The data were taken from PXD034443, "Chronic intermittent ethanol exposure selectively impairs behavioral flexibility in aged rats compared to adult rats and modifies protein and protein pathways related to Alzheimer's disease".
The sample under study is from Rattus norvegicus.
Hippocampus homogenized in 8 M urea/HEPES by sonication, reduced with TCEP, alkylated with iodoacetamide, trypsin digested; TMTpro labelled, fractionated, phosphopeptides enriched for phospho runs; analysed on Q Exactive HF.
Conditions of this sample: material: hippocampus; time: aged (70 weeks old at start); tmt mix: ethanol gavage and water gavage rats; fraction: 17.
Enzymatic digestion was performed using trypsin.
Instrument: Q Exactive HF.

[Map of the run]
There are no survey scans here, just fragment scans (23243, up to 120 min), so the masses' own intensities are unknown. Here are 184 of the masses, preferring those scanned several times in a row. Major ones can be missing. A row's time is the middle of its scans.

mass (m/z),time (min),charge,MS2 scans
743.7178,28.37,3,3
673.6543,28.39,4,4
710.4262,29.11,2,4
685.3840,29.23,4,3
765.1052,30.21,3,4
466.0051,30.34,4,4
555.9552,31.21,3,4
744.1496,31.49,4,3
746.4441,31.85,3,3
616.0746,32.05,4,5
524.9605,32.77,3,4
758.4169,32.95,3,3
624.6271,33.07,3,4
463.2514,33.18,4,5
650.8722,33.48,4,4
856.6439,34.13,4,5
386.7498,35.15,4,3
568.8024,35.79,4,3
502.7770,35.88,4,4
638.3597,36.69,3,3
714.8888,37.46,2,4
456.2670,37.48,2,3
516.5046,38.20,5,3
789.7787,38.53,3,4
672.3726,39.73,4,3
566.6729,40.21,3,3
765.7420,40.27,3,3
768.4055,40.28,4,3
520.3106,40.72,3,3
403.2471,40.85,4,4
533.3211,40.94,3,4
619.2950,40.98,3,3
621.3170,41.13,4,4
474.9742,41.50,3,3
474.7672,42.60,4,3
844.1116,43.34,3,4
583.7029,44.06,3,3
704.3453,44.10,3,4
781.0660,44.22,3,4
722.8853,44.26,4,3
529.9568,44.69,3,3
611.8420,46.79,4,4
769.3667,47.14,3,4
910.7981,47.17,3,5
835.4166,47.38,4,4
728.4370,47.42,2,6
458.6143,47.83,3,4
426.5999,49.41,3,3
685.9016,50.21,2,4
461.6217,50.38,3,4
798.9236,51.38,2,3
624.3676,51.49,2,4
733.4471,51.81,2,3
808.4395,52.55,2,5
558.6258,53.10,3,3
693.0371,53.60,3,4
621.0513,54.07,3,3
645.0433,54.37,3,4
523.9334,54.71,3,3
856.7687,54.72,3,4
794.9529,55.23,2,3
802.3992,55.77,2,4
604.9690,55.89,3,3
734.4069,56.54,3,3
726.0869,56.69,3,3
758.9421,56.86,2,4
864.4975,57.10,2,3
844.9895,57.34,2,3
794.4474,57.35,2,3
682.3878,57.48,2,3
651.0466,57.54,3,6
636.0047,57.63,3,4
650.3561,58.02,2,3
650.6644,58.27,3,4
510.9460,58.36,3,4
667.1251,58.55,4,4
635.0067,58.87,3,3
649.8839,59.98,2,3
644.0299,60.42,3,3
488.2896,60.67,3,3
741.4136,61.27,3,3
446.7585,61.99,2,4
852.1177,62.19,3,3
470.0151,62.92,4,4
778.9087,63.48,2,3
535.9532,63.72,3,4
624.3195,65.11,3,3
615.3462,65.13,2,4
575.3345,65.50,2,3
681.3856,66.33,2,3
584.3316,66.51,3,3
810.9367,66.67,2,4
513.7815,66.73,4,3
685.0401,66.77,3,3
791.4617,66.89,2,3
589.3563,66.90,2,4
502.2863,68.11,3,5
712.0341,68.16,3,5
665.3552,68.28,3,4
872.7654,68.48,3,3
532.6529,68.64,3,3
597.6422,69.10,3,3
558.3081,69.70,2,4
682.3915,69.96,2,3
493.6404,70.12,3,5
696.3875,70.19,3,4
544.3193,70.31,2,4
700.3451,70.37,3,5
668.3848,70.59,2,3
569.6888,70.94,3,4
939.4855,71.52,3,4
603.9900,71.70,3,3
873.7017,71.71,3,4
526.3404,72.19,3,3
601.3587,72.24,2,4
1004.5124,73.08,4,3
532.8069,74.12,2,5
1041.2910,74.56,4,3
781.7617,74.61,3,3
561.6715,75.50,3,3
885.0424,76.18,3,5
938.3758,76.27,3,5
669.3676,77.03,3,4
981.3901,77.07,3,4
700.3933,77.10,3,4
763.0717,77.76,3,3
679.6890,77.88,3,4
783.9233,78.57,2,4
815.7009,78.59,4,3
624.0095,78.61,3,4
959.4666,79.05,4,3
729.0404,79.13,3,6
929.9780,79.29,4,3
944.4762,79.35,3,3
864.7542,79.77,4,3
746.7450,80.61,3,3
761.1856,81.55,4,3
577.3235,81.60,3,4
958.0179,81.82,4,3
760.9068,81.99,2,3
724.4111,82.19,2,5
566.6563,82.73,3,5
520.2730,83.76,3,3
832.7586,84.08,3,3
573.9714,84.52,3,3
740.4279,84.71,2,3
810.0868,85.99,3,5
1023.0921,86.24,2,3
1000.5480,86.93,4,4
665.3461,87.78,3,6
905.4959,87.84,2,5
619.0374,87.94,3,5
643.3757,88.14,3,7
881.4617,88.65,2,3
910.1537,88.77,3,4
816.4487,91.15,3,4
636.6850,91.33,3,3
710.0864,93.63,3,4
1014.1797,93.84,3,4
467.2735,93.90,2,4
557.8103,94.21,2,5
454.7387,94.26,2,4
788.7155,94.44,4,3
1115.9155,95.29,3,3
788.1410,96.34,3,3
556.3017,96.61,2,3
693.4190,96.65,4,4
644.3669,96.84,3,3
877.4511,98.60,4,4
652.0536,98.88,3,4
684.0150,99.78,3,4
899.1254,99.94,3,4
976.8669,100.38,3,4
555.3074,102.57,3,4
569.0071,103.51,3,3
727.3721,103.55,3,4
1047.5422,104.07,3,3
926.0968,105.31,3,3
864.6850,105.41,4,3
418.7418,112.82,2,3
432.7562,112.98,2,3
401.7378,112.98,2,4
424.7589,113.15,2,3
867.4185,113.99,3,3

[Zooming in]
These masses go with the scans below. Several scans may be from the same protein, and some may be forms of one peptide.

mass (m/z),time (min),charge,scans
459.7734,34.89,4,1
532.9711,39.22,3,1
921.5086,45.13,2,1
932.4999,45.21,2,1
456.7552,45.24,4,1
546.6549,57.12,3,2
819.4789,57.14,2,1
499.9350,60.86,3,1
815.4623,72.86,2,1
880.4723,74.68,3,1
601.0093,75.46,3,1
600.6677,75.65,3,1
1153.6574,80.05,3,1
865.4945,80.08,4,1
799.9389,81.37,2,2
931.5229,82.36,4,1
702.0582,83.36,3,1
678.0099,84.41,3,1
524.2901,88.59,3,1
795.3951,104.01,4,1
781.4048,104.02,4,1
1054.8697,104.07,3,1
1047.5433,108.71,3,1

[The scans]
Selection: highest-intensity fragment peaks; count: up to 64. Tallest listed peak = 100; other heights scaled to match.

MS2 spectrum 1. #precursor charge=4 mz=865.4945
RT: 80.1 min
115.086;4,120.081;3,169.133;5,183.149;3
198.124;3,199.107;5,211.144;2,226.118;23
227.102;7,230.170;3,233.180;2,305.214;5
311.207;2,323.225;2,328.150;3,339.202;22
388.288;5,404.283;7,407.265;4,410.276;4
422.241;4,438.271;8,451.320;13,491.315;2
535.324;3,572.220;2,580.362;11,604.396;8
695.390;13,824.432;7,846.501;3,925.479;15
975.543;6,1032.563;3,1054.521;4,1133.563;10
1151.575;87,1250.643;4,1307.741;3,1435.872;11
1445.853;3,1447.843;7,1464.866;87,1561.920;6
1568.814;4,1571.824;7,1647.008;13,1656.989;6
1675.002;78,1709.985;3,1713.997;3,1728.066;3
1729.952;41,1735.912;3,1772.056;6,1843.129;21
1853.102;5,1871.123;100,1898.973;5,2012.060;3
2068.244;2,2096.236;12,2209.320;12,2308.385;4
Top candidate: (+304.21)-VSLNQEGK(+304.21)PLPVPQLVPETEDEK(+304.21) (0.99)
From: Cytosolic acyl coenzyme A thioester hydrolase (Acot7, Q64559)
Labelled peaks: 183.149 [PL-28 internal], 198.124 [PQ-28 internal], 199.107 [PE-28 internal], 211.144 [PL internal], 226.118 [PQ internal], 227.102 [PE internal], 305.214 [whole tag], 328.150 [PET internal], 339.202 [PQL internal], 404.283 [b1], 407.265 [PLPV internal], 422.241 [PVPQ internal], 438.271 [VPQL internal], 451.320 [y1], 491.315 [b2], 535.324 [PVPQL internal], 572.220 [PETED internal], 580.362 [y2], 604.396 [b3], 695.390 [y3], 824.432 [y4], 846.501 [b5], 925.479 [y5], 975.543 [b6], 1032.563 [b7], 1054.521 [y6], 1133.563 [y7-18], 1151.575 [y7], 1250.643 [y8], 1447.843 [b8-17], 1464.866 [b8], 1561.920 [b9], 1571.824 [y11-17], 1647.008 [a10], 1656.989 [b10-18], 1675.002 [b10], 1772.056 [b11], 1843.129 [a12], 1853.102 [b12-18], 1871.123 [b12], 2068.244 [a14], 2096.236 [b14], 2209.320 [b15], 2308.385 [b16]

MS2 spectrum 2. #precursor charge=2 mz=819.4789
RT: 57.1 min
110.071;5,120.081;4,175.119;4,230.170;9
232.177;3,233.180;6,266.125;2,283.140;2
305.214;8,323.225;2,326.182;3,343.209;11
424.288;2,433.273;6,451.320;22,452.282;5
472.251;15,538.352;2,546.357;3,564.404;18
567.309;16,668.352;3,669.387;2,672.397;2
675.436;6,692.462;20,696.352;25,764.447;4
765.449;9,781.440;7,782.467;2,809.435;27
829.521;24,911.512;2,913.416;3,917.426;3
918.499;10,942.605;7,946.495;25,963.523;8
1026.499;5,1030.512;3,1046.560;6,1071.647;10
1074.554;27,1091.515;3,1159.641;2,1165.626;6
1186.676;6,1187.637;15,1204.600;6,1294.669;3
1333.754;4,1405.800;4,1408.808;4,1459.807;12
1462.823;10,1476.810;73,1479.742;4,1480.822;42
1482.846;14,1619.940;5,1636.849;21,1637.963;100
Top candidate: (+304.21)-FDELHQLK(+304.21) (0.99)
From: Disks large-associated protein 1 (Dlgap1, P97836) (or a close relative)
Labelled peaks: 110.071 [Imm-H], 120.081 [Imm-F], 305.214 [whole tag], 424.288 [a1], 451.320 [y1], 452.282 [b1], 564.404 [y2], 567.309 [b2], 668.352 [a3], 675.436 [y3-17], 692.462 [y3], 696.352 [b3], 781.440 [a4], 809.435 [b4], 829.521 [y4], 918.499 [a5], 942.605 [y5], 946.495 [b5], 1046.560 [a6], 1071.647 [y6], 1074.554 [b6], 1159.641 [a7], 1186.676 [y7], 1187.637 [b7]

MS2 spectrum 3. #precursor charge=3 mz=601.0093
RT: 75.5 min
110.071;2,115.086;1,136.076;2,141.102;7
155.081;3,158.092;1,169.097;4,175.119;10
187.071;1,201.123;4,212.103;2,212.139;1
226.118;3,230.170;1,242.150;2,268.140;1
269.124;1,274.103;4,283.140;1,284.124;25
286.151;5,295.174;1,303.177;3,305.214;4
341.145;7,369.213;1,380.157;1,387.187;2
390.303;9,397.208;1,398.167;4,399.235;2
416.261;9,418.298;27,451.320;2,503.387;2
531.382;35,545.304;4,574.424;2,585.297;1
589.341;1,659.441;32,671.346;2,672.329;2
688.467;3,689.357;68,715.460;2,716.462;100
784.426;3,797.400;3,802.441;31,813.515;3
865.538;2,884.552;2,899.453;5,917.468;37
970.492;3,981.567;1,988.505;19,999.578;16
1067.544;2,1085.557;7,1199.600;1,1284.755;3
Top candidate: (+304.21)-ILAGGPADLSGELQR (0.99)
From: Disks large homolog 2 (Dlg2, Q63622)
Labelled peaks: 141.102 [PA-28 internal], 155.081 [GP internal], 158.092 [y1-17], 169.097 [PA internal], 175.119 [y1], 187.071 [AD internal], 201.123 [LS internal], 212.103 [GGP internal], 226.118 [GPA internal], 242.150 [LQ internal], 274.103 [SGE internal], 283.140 [AGGP internal], 284.124 [PAD internal], 286.151 [y2-17], 303.177 [y2], 305.214 [whole tag], 341.145 [GPAD internal], 387.187 [ADLS internal], 390.303 [a1], 397.208 [PADL internal], 399.235 [y3-17], 416.261 [y3], 418.298 [b1], 503.387 [a2], 531.382 [b2], 545.304 [y4], 574.424 [a3], 585.297 [y5-17], 659.441 [b4], 671.346 [y6-18], 672.329 [y6-17], 688.467 [a5], 689.357 [y6], 716.462 [b5], 784.426 [y7-18], 802.441 [y7], 813.515 [b6], 884.552 [b7], 899.453 [y8-18], 917.468 [y8], 970.492 [y9-18], 981.567 [b8-18], 988.505 [y9], 999.578 [b8], 1067.544 [y10-18], 1085.557 [y10], 1199.600 [y12]

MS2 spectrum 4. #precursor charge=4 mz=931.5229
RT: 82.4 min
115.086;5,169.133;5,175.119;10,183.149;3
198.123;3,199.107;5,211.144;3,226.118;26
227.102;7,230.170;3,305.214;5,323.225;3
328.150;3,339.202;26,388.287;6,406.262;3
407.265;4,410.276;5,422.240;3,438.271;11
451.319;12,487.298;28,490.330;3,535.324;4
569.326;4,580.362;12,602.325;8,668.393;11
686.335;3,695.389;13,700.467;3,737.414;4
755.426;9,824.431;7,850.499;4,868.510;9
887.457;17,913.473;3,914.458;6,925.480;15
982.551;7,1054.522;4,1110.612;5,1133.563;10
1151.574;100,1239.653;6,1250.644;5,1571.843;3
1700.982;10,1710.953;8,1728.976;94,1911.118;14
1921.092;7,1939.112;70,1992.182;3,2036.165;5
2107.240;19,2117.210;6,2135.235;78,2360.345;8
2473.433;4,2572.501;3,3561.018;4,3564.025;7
Against scan 1, the neutral mass is about 264.11 Da heavier. Recurring here: scan 1's y1, y2, y3, y4, y5, y6, y7 and y8. Moved by the same mass: scan 1's b1 to 668.393 (b3 here), b2 to 755.426 (b4 here), b3 to 868.510 (b5 here), b5 to 1110.612 (b7 here), b6 to 1239.653 (b8 here).
Top candidate: (+304.21)-TYVSLNQEGK(+304.21)PLPVPQLVPETEDEK(+304.21) (0.99)
From: Cytosolic acyl coenzyme A thioester hydrolase (Acot7, Q64559)
Labelled peaks: 183.149 [PL-28 internal], 198.123 [PQ-28 internal], 199.107 [PE-28 internal], 211.144 [PL internal], 226.118 [PQ internal], 227.102 [PE internal], 305.214 [whole tag], 328.150 [PET internal], 339.202 [PQL internal], 406.262 [b1], 407.265 [PLPV internal], 422.240 [PVPQ internal], 438.271 [VPQL internal], 451.319 [y1], 490.330 [GK(+304.21) internal], 535.324 [PVPQL internal], 569.326 [b2], 580.362 [y2], 668.393 [b3], 695.389 [y3], 700.467 [GK(+304.21)PL internal], 737.414 [b4-18], 755.426 [b4], 824.431 [y4], 850.499 [b5-18], 868.510 [b5], 925.480 [y5], 982.551 [b6], 1054.522 [y6], 1110.612 [b7], 1133.563 [y7-18], 1151.574 [y7], 1239.653 [b8], 1250.644 [y8], 1700.982 [a10], 1710.953 [b10-18], 1728.976 [b10], 1911.118 [a12], 1921.092 [b12-18], 1939.112 [b12], 2036.165 [b13], 2107.240 [a14], 2117.210 [b14-18], 2135.235 [b14], 2360.345 [b16], 2473.433 [b17], 2572.501 [b18]

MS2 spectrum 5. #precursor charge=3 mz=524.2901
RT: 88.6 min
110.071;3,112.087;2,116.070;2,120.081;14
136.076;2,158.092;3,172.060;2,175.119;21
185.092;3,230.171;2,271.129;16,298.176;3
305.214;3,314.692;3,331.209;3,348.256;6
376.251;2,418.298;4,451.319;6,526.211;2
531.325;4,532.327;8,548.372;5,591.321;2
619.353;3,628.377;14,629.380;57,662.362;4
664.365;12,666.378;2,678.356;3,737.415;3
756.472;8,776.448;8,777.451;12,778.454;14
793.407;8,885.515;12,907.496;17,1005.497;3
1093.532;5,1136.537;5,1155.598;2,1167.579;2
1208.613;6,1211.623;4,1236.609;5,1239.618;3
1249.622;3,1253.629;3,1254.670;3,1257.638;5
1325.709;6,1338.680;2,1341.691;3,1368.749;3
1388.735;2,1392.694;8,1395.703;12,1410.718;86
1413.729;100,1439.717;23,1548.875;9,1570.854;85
Top candidate: (+304.21)-LMDEVAGIVAAR with a sodium ion in place of a proton (+21.982 Da); the site is not settled (0.40)
From: Cytosolic acyl coenzyme A thioester hydrolase (Acot7, Q64559), if the peptide is right
Labelled peaks: 112.087 [Imm-R-17], 158.092 [y1-17], 175.119 [y1], 305.214 [whole tag], 418.298 [b1], 531.325 [b2-18], 664.365 [b3], 756.472 [y8], 907.496 [y9], 1005.497 [y10-17], 1136.537 [y11-17], 1155.598 [b8], 1254.670 [b9], 1325.709 [b10], 1570.854 [precursor]

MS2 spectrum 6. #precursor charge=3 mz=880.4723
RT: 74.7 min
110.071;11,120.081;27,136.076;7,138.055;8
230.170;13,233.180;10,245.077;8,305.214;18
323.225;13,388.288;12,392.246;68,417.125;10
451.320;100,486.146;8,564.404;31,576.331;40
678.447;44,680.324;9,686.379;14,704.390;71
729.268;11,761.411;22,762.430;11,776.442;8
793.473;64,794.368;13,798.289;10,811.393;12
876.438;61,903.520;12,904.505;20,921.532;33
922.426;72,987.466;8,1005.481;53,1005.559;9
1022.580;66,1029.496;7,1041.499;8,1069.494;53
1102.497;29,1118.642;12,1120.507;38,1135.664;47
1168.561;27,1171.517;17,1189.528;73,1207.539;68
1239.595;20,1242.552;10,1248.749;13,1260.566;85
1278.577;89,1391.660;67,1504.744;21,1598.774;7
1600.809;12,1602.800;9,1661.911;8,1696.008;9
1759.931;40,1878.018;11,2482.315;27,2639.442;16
Top candidate: (+304.21)-SPSQGDEDSALILTQDNLK(+304.21) (0.99)
From: Myotubularin related protein 7 (Mtmr7, A0A8I6GGY0)
Labelled peaks: 245.077 [DE internal], 305.214 [whole tag], 392.246 [b1], 417.125 [GDED internal], 451.320 [y1], 564.404 [y2], 576.331 [b3], 678.447 [y3], 686.379 [b4-18], 704.390 [b4], 761.411 [b5], 776.442 [y4-17], 793.473 [y4], 876.438 [b6], 903.520 [y5-18], 904.505 [y5-17], 921.532 [y5], 987.466 [b7-18], 1005.481 [b7], 1005.559 [y6-17], 1022.580 [y6], 1102.497 [b8-18], 1118.642 [y7-17], 1120.507 [b8], 1135.664 [y7], 1189.528 [b9-18], 1207.539 [b9], 1248.749 [y8], 1260.566 [b10-18], 1278.577 [b10], 1391.660 [b11], 1504.744 [b12], 1600.809 [b13-17]

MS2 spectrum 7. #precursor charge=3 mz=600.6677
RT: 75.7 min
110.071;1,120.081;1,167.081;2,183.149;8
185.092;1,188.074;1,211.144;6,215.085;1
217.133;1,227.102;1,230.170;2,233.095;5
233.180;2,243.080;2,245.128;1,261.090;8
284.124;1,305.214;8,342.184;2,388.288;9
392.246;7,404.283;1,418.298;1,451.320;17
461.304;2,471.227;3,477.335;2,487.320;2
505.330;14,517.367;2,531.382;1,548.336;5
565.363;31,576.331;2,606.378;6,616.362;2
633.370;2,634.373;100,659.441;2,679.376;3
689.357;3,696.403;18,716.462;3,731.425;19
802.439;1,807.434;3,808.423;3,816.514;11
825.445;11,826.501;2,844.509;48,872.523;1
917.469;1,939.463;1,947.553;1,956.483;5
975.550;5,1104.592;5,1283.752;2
Top candidate: (+304.21)-SLEPLMEMNK(+304.21) (0.99)
From: Disks large homolog 2 (Dlg2, Q63622)
Labelled peaks: 183.149 [PL-28 internal], 211.144 [PL internal], 227.102 [EP internal], 233.095 [ME-28 internal], 243.080 [ME-18 internal], 261.090 [ME internal], 305.214 [whole tag], 342.184 [PLM internal], 392.246 [b1], 451.320 [y1], 471.227 [EPLM internal], 477.335 [a2], 487.320 [b2-18], 505.330 [b2], 548.336 [y2-17], 565.363 [y2], 606.378 [a3], 616.362 [b3-18], 634.373 [b3], 679.376 [y3-17], 696.403 [y3], 731.425 [b4], 807.434 [y4-18], 808.423 [y4-17], 816.514 [a5], 825.445 [y4], 826.501 [b5-18], 844.509 [b5], 939.463 [y5-17], 947.553 [a6], 956.483 [y5], 975.550 [b6], 1104.592 [b7]

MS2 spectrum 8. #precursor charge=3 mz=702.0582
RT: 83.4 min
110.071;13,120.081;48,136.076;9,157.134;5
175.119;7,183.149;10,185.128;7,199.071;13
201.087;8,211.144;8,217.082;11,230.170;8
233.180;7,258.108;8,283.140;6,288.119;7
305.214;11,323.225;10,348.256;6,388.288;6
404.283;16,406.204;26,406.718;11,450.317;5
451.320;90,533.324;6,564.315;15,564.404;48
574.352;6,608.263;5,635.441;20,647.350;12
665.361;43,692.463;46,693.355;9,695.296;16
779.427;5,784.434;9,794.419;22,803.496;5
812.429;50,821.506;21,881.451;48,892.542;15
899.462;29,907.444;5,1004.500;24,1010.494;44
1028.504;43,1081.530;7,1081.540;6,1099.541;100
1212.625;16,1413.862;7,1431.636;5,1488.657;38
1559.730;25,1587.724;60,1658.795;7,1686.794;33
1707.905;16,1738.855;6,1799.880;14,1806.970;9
Top candidate: no reliable match

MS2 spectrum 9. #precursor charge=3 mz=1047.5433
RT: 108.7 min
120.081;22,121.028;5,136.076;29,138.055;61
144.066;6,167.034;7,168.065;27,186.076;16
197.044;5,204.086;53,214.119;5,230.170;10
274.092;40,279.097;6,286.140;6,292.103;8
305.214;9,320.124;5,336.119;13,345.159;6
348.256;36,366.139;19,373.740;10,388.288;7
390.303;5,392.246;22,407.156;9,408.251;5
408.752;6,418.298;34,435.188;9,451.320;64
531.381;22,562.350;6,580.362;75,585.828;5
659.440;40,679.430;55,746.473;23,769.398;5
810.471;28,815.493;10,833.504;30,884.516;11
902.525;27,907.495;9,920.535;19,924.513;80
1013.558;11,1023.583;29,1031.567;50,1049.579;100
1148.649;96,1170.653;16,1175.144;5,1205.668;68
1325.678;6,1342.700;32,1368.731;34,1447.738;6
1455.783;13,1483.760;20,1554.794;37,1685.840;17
Top candidate: (+304.21)-ILQSSSEVGYDAMLGDFVNMVEK(+304.21) (0.99)
From: 60 kDa heat shock protein, mitochondrial (Hspd1, P63039)
Labelled peaks: 120.081 [Imm-F], 136.076 [Imm-Y], 214.119 [VN internal], 279.097 [YD internal], 286.140 [EVG internal], 305.214 [whole tag], 320.124 [GDF internal], 336.119 [GYD internal], 345.159 [VNM internal], 390.303 [a1], 407.156 [GYDA internal], 418.298 [b1], 435.188 [VGYD internal], 451.320 [y1], 531.381 [b2], 562.350 [y2-18], 580.362 [y2], 585.828 [y7^2], 659.440 [b3], 679.430 [y3], 746.473 [b4], 810.471 [y4], 815.493 [b5-18], 833.504 [b5], 902.525 [b6-18], 907.495 [y5-17], 920.535 [b6], 924.513 [y5], 1023.583 [y6], 1031.567 [b7-18], 1049.579 [b7], 1148.649 [b8], 1170.653 [y7], 1205.668 [b9], 1325.678 [y9-17], 1342.700 [y9], 1368.731 [b10], 1455.783 [y10], 1483.760 [b11], 1554.794 [b12], 1685.840 [b13]

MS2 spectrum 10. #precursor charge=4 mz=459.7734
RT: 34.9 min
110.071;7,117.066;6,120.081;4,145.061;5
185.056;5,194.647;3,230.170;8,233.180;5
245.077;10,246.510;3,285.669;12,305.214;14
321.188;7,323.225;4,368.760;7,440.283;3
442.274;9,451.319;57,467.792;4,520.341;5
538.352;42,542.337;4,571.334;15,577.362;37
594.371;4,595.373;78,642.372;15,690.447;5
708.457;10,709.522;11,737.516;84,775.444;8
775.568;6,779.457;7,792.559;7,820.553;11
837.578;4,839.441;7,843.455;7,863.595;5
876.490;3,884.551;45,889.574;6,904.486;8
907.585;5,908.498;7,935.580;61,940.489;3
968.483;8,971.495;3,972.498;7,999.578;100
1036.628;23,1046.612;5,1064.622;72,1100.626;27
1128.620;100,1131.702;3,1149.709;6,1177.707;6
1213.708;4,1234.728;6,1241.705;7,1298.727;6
Top candidate: (+304.21)-K(+304.21)M(+15.99)DELGSK(+304.21) (0.99)
From: Claudin-11 (Cldn11, Q99P82)
Labelled peaks: 117.066 [GS-28 internal], 145.061 [GS internal], 245.077 [DE internal], 305.214 [whole tag], 451.319 [y1], 520.341 [y2-18], 538.352 [y2], 577.362 [y3-18], 595.373 [y3], 690.447 [y4-18], 708.457 [y4], 709.522 [a1], 737.516 [b1], 820.553 [b2-64], 884.551 [b2], 935.580 [b3-64], 999.578 [b3], 1064.622 [b4-64], 1100.626 [a4], 1128.620 [b4], 1177.707 [b5-64], 1213.708 [a5], 1234.728 [b6-64], 1241.705 [b5], 1298.727 [b6]

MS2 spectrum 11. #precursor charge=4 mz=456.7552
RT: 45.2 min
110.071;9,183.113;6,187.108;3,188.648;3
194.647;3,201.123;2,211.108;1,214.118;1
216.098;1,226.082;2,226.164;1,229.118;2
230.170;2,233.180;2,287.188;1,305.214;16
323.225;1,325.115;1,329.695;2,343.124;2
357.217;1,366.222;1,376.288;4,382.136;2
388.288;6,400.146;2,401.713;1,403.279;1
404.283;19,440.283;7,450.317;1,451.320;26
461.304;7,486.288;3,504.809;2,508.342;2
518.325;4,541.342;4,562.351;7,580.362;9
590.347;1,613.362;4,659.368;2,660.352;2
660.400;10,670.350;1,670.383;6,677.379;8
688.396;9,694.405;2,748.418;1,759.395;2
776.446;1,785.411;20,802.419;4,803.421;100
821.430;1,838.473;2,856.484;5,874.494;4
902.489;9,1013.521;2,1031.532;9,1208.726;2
Top candidate: (+304.21)-VGGT(-18.01)SDVEVNEK(+304.21) (0.55) or (+304.21)-VGGTS(-18.01)DVEVNEK(+304.21) (0.35)
From: 60 kDa heat shock protein, mitochondrial (Hspd1, P63039)
Labelled peaks (top candidate): 201.123 [VE-28 internal], 211.108 [VE-18 internal], 214.118 [VN internal], 226.164 [y1^2], 229.118 [VE internal], 305.214 [whole tag], 343.124 [GT(-18.01)SD internal], 376.288 [a1], 404.283 [b1], 451.320 [y1], 461.304 [b2], 518.325 [b3], 562.351 [y2-18], 580.362 [y2], 660.400 [a5], 670.383 [b5-18], 677.379 [y3-17], 688.396 [b5], 694.405 [y3], 776.446 [y4-17], 785.411 [b6-18], 803.421 [b6], 874.494 [a7], 902.489 [b7], 1013.521 [b8-18], 1031.532 [b8]

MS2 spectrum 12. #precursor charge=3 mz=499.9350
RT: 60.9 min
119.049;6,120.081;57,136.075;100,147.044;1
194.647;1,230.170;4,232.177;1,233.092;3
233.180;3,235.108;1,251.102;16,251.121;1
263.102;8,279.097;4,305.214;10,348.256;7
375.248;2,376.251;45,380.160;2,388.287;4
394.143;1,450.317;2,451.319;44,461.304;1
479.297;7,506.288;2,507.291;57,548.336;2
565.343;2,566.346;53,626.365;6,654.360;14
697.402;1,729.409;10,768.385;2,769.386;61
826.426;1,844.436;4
Top candidate: (+304.21)-AMFDYDK(+304.21) (0.99)
From: Disks large homolog 2 (Dlg2, Q63622)
Labelled peaks: 120.081 [Imm-F], 136.075 [Imm-Y], 235.108 [FD-28 internal], 251.102 [DY-28 internal], 263.102 [FD internal], 279.097 [DY internal], 305.214 [whole tag], 348.256 [a1], 376.251 [b1], 394.143 [MFD internal], 451.319 [y1], 479.297 [a2], 507.291 [b2], 548.336 [y2-18], 566.346 [y2], 626.365 [a3], 654.360 [b3], 729.409 [y3], 769.386 [b4], 826.426 [y4-18], 844.436 [y4]

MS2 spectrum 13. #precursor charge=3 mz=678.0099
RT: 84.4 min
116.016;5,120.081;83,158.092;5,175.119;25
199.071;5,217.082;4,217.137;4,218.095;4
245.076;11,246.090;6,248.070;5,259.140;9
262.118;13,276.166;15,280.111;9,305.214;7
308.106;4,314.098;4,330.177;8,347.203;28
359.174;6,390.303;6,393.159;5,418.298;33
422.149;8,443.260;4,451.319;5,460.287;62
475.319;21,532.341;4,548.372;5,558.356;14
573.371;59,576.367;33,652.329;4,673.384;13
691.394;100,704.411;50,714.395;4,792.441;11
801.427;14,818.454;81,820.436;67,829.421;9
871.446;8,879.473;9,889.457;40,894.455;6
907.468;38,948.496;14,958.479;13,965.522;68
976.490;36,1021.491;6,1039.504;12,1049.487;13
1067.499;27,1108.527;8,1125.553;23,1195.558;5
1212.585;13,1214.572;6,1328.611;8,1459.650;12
Top candidate: (+304.21)-LGTDESC(+57.02)FNMILATR (0.99)
From: Annexin (Anxa7, F7F6D1)
Labelled peaks: 120.081 [Imm-F], 158.092 [y1-17], 175.119 [y1], 199.071 [TD-18 internal], 217.082 [TD internal], 218.095 [NM-28 internal], 245.076 [DE internal], 246.090 [NM internal], 248.070 [SC(+57.02) internal], 259.140 [y2-17], 262.118 [FN internal], 276.166 [y2], 280.111 [C(+57.02)F-28 internal], 305.214 [whole tag], 308.106 [C(+57.02)F internal], 330.177 [y3-17], 347.203 [y3], 359.174 [NMI internal], 390.303 [a1], 393.159 [FNM internal], 418.298 [b1], 422.149 [C(+57.02)FN internal], 443.260 [y4-17], 460.287 [y4], 475.319 [b2], 548.372 [a3], 558.356 [b3-18], 573.371 [y5], 576.367 [b3], 673.384 [b4-18], 691.394 [b4], 704.411 [y6], 792.441 [a5], 801.427 [y7-17], 818.454 [y7], 820.436 [b5], 879.473 [a6], 889.457 [b6-18], 907.468 [b6], 948.496 [y8-17], 965.522 [y8], 1039.504 [a7], 1049.487 [b7-18], 1067.499 [b7], 1108.527 [y9-17], 1125.553 [y9], 1195.558 [y10-17], 1212.585 [y10], 1214.572 [b8], 1328.611 [b9], 1459.650 [b10]

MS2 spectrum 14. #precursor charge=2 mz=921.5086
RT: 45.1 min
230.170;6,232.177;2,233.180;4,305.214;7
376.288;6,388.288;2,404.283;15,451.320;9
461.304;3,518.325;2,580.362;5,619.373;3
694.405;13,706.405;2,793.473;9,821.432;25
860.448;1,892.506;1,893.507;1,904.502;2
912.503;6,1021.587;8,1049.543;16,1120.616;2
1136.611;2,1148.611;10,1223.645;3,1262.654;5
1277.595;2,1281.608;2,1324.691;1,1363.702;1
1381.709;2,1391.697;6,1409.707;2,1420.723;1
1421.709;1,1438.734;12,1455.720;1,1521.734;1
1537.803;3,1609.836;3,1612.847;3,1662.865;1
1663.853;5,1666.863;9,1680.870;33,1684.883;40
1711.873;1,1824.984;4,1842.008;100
Top candidate: (+304.21)-VGGTSDVEVNEK(+304.21) (0.99)
From: 60 kDa heat shock protein, mitochondrial (Hspd1, P63039)
Labelled peaks: 305.214 [whole tag], 376.288 [a1], 404.283 [b1], 451.320 [y1], 461.304 [b2], 518.325 [b3], 580.362 [y2], 619.373 [b4], 694.405 [y3], 706.405 [b5], 793.473 [y4], 821.432 [b6], 904.502 [y5-18], 912.503 [precursor-18^2], 1021.587 [y6], 1049.543 [b8], 1120.616 [a9], 1136.611 [y7], 1148.611 [b9], 1223.645 [y8], 1262.654 [b10], 1324.691 [y9], 1363.702 [y10-18], 1381.709 [y10], 1391.697 [b11], 1420.723 [y11-18], 1421.709 [y11-17], 1438.734 [y11], 1842.008 [precursor]

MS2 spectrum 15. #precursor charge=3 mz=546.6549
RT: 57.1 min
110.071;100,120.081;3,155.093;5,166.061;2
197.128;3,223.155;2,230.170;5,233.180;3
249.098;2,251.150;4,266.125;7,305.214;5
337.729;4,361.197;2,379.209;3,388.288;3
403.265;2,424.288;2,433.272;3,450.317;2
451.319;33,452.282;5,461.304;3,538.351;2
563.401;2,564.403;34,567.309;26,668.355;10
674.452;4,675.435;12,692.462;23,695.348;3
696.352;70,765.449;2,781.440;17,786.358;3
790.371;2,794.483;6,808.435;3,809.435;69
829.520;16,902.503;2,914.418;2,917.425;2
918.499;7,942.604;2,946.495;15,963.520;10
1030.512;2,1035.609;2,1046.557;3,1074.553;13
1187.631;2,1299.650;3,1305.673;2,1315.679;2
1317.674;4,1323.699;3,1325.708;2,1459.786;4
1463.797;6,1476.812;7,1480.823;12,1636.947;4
The same neutral mass as scan 2, at another charge and at about the same time. Shared peaks include scan 2's b5, b6, b7, y1, y2, y3, y4 and y5.
Top candidate: (+304.21)-FDELHQLK(+304.21) (0.99)
From: Disks large-associated protein 1 (Dlgap1, P97836) (or a close relative)
Labelled peaks: 110.071 [Imm-H], 120.081 [Imm-F], 223.155 [LH-28 internal], 251.150 [LH internal], 266.125 [HQ internal], 305.214 [whole tag], 379.209 [LHQ internal], 424.288 [a1], 451.319 [y1], 452.282 [b1], 564.403 [y2], 567.309 [b2], 668.355 [a3], 674.452 [y3-18], 675.435 [y3-17], 692.462 [y3], 696.352 [b3], 781.440 [a4], 809.435 [b4], 829.520 [y4], 918.499 [a5], 942.604 [y5], 946.495 [b5], 1046.557 [a6], 1074.553 [b6], 1187.631 [b7]

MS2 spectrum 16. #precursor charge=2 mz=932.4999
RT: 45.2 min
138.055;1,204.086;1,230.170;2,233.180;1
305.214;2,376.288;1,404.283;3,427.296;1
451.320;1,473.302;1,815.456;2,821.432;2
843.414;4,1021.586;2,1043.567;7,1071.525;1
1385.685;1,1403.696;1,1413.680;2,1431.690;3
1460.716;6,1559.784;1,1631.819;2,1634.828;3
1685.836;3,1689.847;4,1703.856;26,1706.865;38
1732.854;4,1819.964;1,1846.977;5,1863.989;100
Top candidate: (+304.21)-VGGTSDVEVNEK(+304.21) + a sodium ion in place of a proton (+21.982 Da) (site open) (0.40)
From: 60 kDa heat shock protein, mitochondrial (Hspd1, P63039), if the peptide is right
Labelled peaks: 305.214 [whole tag], 376.288 [a1], 404.283 [b1], 451.320 [y1], 815.456 [y4], 821.432 [b6], 1043.567 [y6], 1385.685 [y10-18], 1403.696 [y10], 1413.680 [b11], 1460.716 [y11], 1863.989 [precursor]

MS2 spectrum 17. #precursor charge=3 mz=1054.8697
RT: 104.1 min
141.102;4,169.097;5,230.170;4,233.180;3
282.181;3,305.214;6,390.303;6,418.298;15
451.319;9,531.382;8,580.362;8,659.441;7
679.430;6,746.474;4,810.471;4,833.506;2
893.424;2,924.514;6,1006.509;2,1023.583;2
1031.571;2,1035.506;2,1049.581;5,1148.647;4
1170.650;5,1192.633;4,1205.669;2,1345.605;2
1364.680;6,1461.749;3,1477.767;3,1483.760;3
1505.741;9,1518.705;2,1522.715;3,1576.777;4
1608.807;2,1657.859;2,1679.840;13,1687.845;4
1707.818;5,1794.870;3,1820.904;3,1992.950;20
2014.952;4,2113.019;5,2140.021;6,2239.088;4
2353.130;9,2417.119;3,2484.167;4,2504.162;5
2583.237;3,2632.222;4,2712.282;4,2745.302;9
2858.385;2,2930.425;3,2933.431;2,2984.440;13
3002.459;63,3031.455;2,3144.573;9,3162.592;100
Compared with scan 9, the neutral mass is about 21.98 Da heavier. The peaks in common include that scan's b9, y1, y2, y3, y4, y5, y6 and y7. Shifted by that mass: that scan's b11 to 1505.741, b12 to 1576.777, b13 to 1707.818.
Top candidate: (+304.21)-ILQSSSEVGYDAMLGDFVNMVEK(+304.21) and a sodium ion in place of a proton (+21.982 Da), position not fixed by the fragments (0.90)
From: 60 kDa heat shock protein, mitochondrial (Hspd1, P63039)
Labelled peaks: 305.214 [whole tag], 390.303 [a1], 418.298 [b1], 451.319 [y1], 531.382 [b2], 580.362 [y2], 659.441 [b3], 679.430 [y3], 746.474 [b4], 810.471 [y4], 833.506 [b5], 924.514 [y5], 1023.583 [y6], 1031.571 [b7-18], 1049.581 [b7], 1148.647 [b8], 1170.650 [y7], 1205.669 [b9], 1505.741 [b11], 1576.777 [b12], 1657.859 [y12], 1707.818 [b13], 1794.870 [y13], 1820.904 [b14], 1992.950 [b16], 2014.952 [y15], 2140.021 [b17], 2239.088 [b18], 2353.130 [b19], 2417.119 [y19], 2484.167 [b20], 2504.162 [y20], 2583.237 [b21], 2632.222 [y21], 2712.282 [b22], 2745.302 [y22], 3162.592 [precursor]

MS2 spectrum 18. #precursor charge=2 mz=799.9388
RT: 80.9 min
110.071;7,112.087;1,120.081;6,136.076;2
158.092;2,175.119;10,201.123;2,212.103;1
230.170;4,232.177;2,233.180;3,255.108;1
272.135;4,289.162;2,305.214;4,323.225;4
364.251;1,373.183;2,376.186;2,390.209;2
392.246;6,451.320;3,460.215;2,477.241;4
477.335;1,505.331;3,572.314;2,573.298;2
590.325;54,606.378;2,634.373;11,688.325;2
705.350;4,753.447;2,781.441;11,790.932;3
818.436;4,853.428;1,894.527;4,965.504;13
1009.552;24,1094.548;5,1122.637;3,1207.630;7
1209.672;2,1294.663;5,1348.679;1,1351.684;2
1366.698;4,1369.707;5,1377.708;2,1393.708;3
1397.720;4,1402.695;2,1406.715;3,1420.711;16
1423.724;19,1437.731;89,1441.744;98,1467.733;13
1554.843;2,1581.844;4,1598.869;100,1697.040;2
Top candidate: (+304.21)-SLEFLDLSTNR (0.99)
From: Leucine-rich repeat transmembrane neuronal protein 2 (Lrrtm2, D4A7P2)
Labelled peaks: 112.087 [Imm-R-17], 120.081 [Imm-F], 158.092 [y1-17], 175.119 [y1], 272.135 [y2-17], 289.162 [y2], 305.214 [whole tag], 364.251 [a1], 373.183 [y3-17], 376.186 [FLD internal], 390.209 [y3], 392.246 [b1], 460.215 [y4-17], 477.241 [y4], 477.335 [a2], 505.331 [b2], 572.314 [y5-18], 573.298 [y5-17], 590.325 [y5], 606.378 [a3], 634.373 [b3], 688.325 [y6-17], 705.350 [y6], 753.447 [a4], 781.441 [b4], 790.932 [precursor-18^2], 818.436 [y7], 894.527 [b5], 965.504 [y8], 1009.552 [b6], 1094.548 [y9], 1122.637 [b7], 1207.630 [y10], 1209.672 [b8], 1598.869 [precursor]

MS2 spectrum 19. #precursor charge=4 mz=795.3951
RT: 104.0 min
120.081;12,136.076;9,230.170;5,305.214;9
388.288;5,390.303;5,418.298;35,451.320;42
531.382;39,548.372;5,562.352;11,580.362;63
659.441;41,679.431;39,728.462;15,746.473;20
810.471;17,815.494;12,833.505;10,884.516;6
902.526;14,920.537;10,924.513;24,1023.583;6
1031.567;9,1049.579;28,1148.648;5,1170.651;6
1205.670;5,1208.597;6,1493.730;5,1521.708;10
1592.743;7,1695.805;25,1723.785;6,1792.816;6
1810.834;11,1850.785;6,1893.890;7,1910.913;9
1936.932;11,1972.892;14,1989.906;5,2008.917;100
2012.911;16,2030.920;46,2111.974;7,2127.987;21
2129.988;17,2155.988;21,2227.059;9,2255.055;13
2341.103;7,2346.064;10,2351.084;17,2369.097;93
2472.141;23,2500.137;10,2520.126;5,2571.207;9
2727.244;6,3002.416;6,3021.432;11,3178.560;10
Relative to scan 9, this peptide measures about 37.94 Da heavier. The peaks in common include scan 9's b9, y1, y2, y3, y4, y5, y6 and y7. Moved by the same mass: that scan's b11 to 1521.708, b12 to 1592.743, b13 to 1723.785.
Top candidate: (+304.21)-ILQSSSEVGYDAMLGDFVNMVEK(+304.21) + a calcium ion in place of two protons (+37.947 Da) (site open) (0.90)
From: 60 kDa heat shock protein, mitochondrial (Hspd1, P63039)
Labelled peaks: 120.081 [Imm-F], 136.076 [Imm-Y], 305.214 [whole tag], 390.303 [a1], 418.298 [b1], 451.320 [y1], 531.382 [b2], 562.352 [y2-18], 580.362 [y2], 659.441 [b3], 679.431 [y3], 728.462 [b4-18], 746.473 [b4], 810.471 [y4], 815.494 [b5-18], 833.505 [b5], 902.526 [b6-18], 920.537 [b6], 924.513 [y5], 1023.583 [y6], 1031.567 [b7-18], 1049.579 [b7], 1148.648 [b8], 1170.651 [y7], 1205.670 [b9], 1521.708 [b11], 1592.743 [b12], 1723.785 [b13], 1792.816 [y13-18], 1810.834 [y13], 1893.890 [b15], 2008.917 [b16], 2012.911 [y15-18], 2030.920 [y15], 2111.974 [y16-18], 2127.987 [a17], 2129.988 [y16], 2155.988 [b17], 2227.059 [a18], 2255.055 [b18], 2341.103 [a19], 2346.064 [y18], 2351.084 [b19-18], 2369.097 [b19], 2472.141 [a20], 2500.137 [b20], 2520.126 [y20], 3178.560 [precursor]

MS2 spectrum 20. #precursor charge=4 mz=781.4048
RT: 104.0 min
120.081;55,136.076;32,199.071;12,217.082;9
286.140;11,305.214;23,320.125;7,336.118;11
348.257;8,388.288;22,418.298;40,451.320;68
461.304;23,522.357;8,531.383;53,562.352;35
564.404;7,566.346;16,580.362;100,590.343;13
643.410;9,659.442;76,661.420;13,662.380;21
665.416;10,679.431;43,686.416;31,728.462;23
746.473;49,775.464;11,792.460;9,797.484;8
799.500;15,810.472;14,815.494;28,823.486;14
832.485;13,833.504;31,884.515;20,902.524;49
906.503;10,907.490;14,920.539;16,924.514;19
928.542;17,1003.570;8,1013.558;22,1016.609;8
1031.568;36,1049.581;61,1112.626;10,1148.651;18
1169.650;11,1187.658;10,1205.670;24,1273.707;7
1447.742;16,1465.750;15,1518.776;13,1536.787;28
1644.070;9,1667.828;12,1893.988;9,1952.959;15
Against scan 9, the neutral mass is about 18.02 Da lighter. Recurring here: that scan's b7, b8, b9, y1, y2, y3, y4 and y5. Shifted by that mass: that scan's b11 to 1465.750, b12 to 1536.787, b13 to 1667.828.
Top candidate: (+304.21)-ILQSSSEVGYD(-18.01)AMLGDFVNMVEK(+304.21) (0.50) or (+304.21)-ILQSSS(-18.01)EVGYDAMLGDFVNMVEK(+304.21) (0.15) or (+304.21)-ILQSS(-18.01)SEVGYDAMLGDFVNMVEK(+304.21) (0.10) or (+304.21)-ILQSSSE(-18.01)VGYDAMLGDFVNMVEK(+304.21) (0.10)
From: 60 kDa heat shock protein, mitochondrial (Hspd1, P63039)
Labelled peaks (top candidate): 120.081 [Imm-F], 136.076 [Imm-Y], 199.071 [SE-18 internal], 217.082 [SE internal], 286.140 [EVG internal], 305.214 [whole tag], 320.125 [GDF internal], 418.298 [b1], 451.320 [y1], 531.383 [b2], 562.352 [y2-18], 580.362 [y2], 659.442 [b3], 661.420 [y3-18], 679.431 [y3], 728.462 [b4-18], 746.473 [b4], 792.460 [y4-18], 810.472 [y4], 815.494 [b5-18], 833.504 [b5], 902.524 [b6-18], 906.503 [y5-18], 907.490 [y5-17], 920.539 [b6], 924.514 [y5], 1031.568 [b7-18], 1049.581 [b7], 1148.651 [b8], 1187.658 [b9-18], 1205.670 [b9], 1447.742 [b11-18], 1465.750 [b11], 1518.776 [b12-18], 1536.787 [b12], 1667.828 [b13], 1952.959 [b16]

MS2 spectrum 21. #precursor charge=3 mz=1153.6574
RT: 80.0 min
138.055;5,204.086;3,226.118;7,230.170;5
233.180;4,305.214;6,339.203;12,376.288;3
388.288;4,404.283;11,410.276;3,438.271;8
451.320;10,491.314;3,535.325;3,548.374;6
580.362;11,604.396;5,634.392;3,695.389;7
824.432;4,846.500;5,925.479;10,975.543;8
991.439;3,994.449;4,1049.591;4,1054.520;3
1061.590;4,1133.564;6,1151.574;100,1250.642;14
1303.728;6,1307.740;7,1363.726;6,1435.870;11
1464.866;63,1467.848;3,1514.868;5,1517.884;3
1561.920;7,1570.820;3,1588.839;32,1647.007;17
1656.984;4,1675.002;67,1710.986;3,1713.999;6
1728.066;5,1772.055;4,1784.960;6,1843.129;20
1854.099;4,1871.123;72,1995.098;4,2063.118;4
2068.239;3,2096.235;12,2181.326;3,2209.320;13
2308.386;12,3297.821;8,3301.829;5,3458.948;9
The same neutral mass as scan 1, in a different charge state and at about the same time. Recurring here: scan 1's y1, y2, y3, y4, y5, y6, y7 and y8.
Top candidate: (+304.21)-VSLNQEGK(+304.21)PLPVPQLVPETEDEK(+304.21) (0.99)
From: Cytosolic acyl coenzyme A thioester hydrolase (Acot7, Q64559)
Labelled peaks: 226.118 [PQ internal], 305.214 [whole tag], 339.203 [PQL internal], 376.288 [a1], 404.283 [b1], 438.271 [VPQL internal], 451.320 [y1], 491.314 [b2], 535.325 [PVPQL internal], 580.362 [y2], 604.396 [b3], 634.392 [PVPQLV internal], 695.389 [y3], 824.432 [y4], 846.500 [b5], 925.479 [y5], 975.543 [b6], 1054.520 [y6], 1133.564 [y7-18], 1151.574 [y7], 1250.642 [y8], 1363.726 [y9], 1464.866 [b8], 1561.920 [b9], 1570.820 [y11-18], 1588.839 [y11], 1647.007 [a10], 1656.984 [b10-18], 1675.002 [b10], 1772.055 [b11], 1784.960 [y13], 1843.129 [a12], 1854.099 [b12-17], 1871.123 [b12], 1995.098 [y15], 2068.239 [a14], 2096.235 [b14], 2181.326 [a15], 2209.320 [b15], 2308.386 [b16], 3458.948 [precursor]

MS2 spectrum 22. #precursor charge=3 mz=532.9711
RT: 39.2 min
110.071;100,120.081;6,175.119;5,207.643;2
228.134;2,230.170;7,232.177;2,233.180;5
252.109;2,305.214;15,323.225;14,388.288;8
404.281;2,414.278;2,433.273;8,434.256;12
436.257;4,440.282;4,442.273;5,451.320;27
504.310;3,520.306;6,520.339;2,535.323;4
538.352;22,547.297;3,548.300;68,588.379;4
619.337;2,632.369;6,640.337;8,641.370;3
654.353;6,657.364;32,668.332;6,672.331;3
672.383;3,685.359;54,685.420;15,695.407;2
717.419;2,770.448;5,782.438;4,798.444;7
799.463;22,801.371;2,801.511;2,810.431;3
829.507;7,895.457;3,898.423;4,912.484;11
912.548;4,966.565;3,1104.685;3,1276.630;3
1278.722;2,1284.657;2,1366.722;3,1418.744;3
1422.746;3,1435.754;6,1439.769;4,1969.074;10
Top candidate: (+304.21)-ENHLNFSK(+304.21) (0.99)
From: Intersectin 2 (Itsn2, A0A8I6A8K6)
Labelled peaks: 110.071 [Imm-H], 120.081 [Imm-F], 228.134 [LN internal], 252.109 [NH internal], 305.214 [whole tag], 434.256 [b1], 451.320 [y1], 520.306 [a2], 520.339 [y2-18], 538.352 [y2], 548.300 [b2], 657.364 [a3], 668.332 [b3-17], 685.359 [b3], 685.420 [y3], 770.448 [a4], 782.438 [y4-17], 798.444 [b4], 799.463 [y4], 895.457 [b5-17], 912.484 [b5], 912.548 [y5]

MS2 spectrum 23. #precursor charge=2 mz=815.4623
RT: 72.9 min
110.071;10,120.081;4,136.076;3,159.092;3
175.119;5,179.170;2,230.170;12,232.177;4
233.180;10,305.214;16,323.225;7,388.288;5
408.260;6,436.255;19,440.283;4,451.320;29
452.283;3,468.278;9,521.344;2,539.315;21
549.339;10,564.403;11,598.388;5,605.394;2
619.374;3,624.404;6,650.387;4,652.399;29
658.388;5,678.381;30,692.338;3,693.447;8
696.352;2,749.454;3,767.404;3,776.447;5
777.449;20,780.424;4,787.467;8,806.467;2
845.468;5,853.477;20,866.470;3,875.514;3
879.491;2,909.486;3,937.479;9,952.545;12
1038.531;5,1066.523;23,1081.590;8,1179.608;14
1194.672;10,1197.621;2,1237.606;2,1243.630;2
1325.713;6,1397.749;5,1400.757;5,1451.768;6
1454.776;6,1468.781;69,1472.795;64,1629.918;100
Top candidate: (+304.21)-MLEVC(+57.02)ELK(+304.21) (0.99)
From: Myotubularin related protein 7 (Mtmr7, A0A8I6GGY0)
Labelled peaks: 305.214 [whole tag], 408.260 [a1], 436.255 [b1], 451.320 [y1], 521.344 [a2], 549.339 [b2], 564.403 [y2], 650.387 [a3], 678.381 [b3], 693.447 [y3], 749.454 [a4], 777.449 [b4], 853.477 [y4], 909.486 [a5], 937.479 [b5], 952.545 [y5], 1038.531 [a6], 1066.523 [b6], 1081.590 [y6], 1179.608 [b7], 1194.672 [y7], 1629.918 [precursor]

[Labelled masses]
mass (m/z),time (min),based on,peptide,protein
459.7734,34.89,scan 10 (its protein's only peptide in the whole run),(+304.21)-K(+304.21)M(+15.99)DELGSK(+304.21),Cldn11 (rests on one peptide)
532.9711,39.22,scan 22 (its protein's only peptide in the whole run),(+304.21)-ENHLNFSK(+304.21),Itsn2 (rests on one peptide)
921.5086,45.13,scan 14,(+304.21)-VGGTSDVEVNEK(+304.21),Hspd1
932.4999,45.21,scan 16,(+304.21)-VGGTSDVEVNEK(+304.21) + a sodium ion in place of a proton (+21.982 Da) (site open) (only a guess),"Hspd1, if the peptide is right"
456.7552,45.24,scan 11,(+304.21)-VGGT(-18.01)SDVEVNEK(+304.21) (site uncertain),Hspd1
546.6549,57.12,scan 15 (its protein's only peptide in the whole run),(+304.21)-FDELHQLK(+304.21),Dlgap1 (or a close relative) (rests on one peptide)
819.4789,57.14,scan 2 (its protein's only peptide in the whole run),(+304.21)-FDELHQLK(+304.21),Dlgap1 (or a close relative) (rests on one peptide)
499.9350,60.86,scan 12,(+304.21)-AMFDYDK(+304.21),Dlg2
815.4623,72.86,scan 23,(+304.21)-MLEVC(+57.02)ELK(+304.21),Mtmr7
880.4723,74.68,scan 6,(+304.21)-SPSQGDEDSALILTQDNLK(+304.21),Mtmr7
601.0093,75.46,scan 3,(+304.21)-ILAGGPADLSGELQR,Dlg2
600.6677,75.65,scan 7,(+304.21)-SLEPLMEMNK(+304.21),Dlg2
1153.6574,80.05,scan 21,(+304.21)-VSLNQEGK(+304.21)PLPVPQLVPETEDEK(+304.21),Acot7
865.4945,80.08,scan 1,(+304.21)-VSLNQEGK(+304.21)PLPVPQLVPETEDEK(+304.21),Acot7
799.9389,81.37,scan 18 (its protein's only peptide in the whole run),(+304.21)-SLEFLDLSTNR,Lrrtm2 (rests on one peptide)
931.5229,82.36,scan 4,(+304.21)-TYVSLNQEGK(+304.21)PLPVPQLVPETEDEK(+304.21),Acot7
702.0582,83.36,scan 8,no label,-
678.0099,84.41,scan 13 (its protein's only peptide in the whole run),(+304.21)-LGTDESC(+57.02)FNMILATR,Anxa7 (rests on one peptide)
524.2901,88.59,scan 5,"(+304.21)-LMDEVAGIVAAR plus a sodium ion in place of a proton (+21.982 Da), site not determined (only a guess)","Acot7, if the peptide is right"
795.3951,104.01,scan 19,"(+304.21)-ILQSSSEVGYDAMLGDFVNMVEK(+304.21), carrying a calcium ion in place of two protons (+37.947 Da) at an undetermined site",Hspd1
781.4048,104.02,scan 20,(+304.21)-ILQSSSEVGYD(-18.01)AMLGDFVNMVEK(+304.21) (site uncertain),Hspd1
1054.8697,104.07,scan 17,"(+304.21)-ILQSSSEVGYDAMLGDFVNMVEK(+304.21) and a sodium ion in place of a proton (+21.982 Da), position not fixed by the fragments",Hspd1
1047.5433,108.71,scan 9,(+304.21)-ILQSSSEVGYDAMLGDFVNMVEK(+304.21),Hspd1

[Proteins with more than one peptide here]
- Scans 1, 4 and 21: 2 peptides of Cytosolic acyl coenzyme A thioester hydrolase (Acot7, Q64559). These scans cover residues 332-356 of its 381 residues. Scan 5 may belong here too.
- Scans 3, 7 and 12: 3 peptides of Disks large homolog 2 (Dlg2, Q63622). These scans cover residues 449-463, 543-549 and 782-791 of its 852 residues.
- Scans 6 and 23: 2 peptides of Myotubularin related protein 7 (Mtmr7, A0A8I6GGY0). These scans cover residues 310-317 and 617-635 of its 684 residues.
- Scans 9, 11, 14, 17, 19 and 20: 2 peptides of 60 kDa heat shock protein, mitochondrial (Hspd1, P63039). These scans cover residues 406-417 and 494-516 of its 573 residues. Scan 16 may belong here too.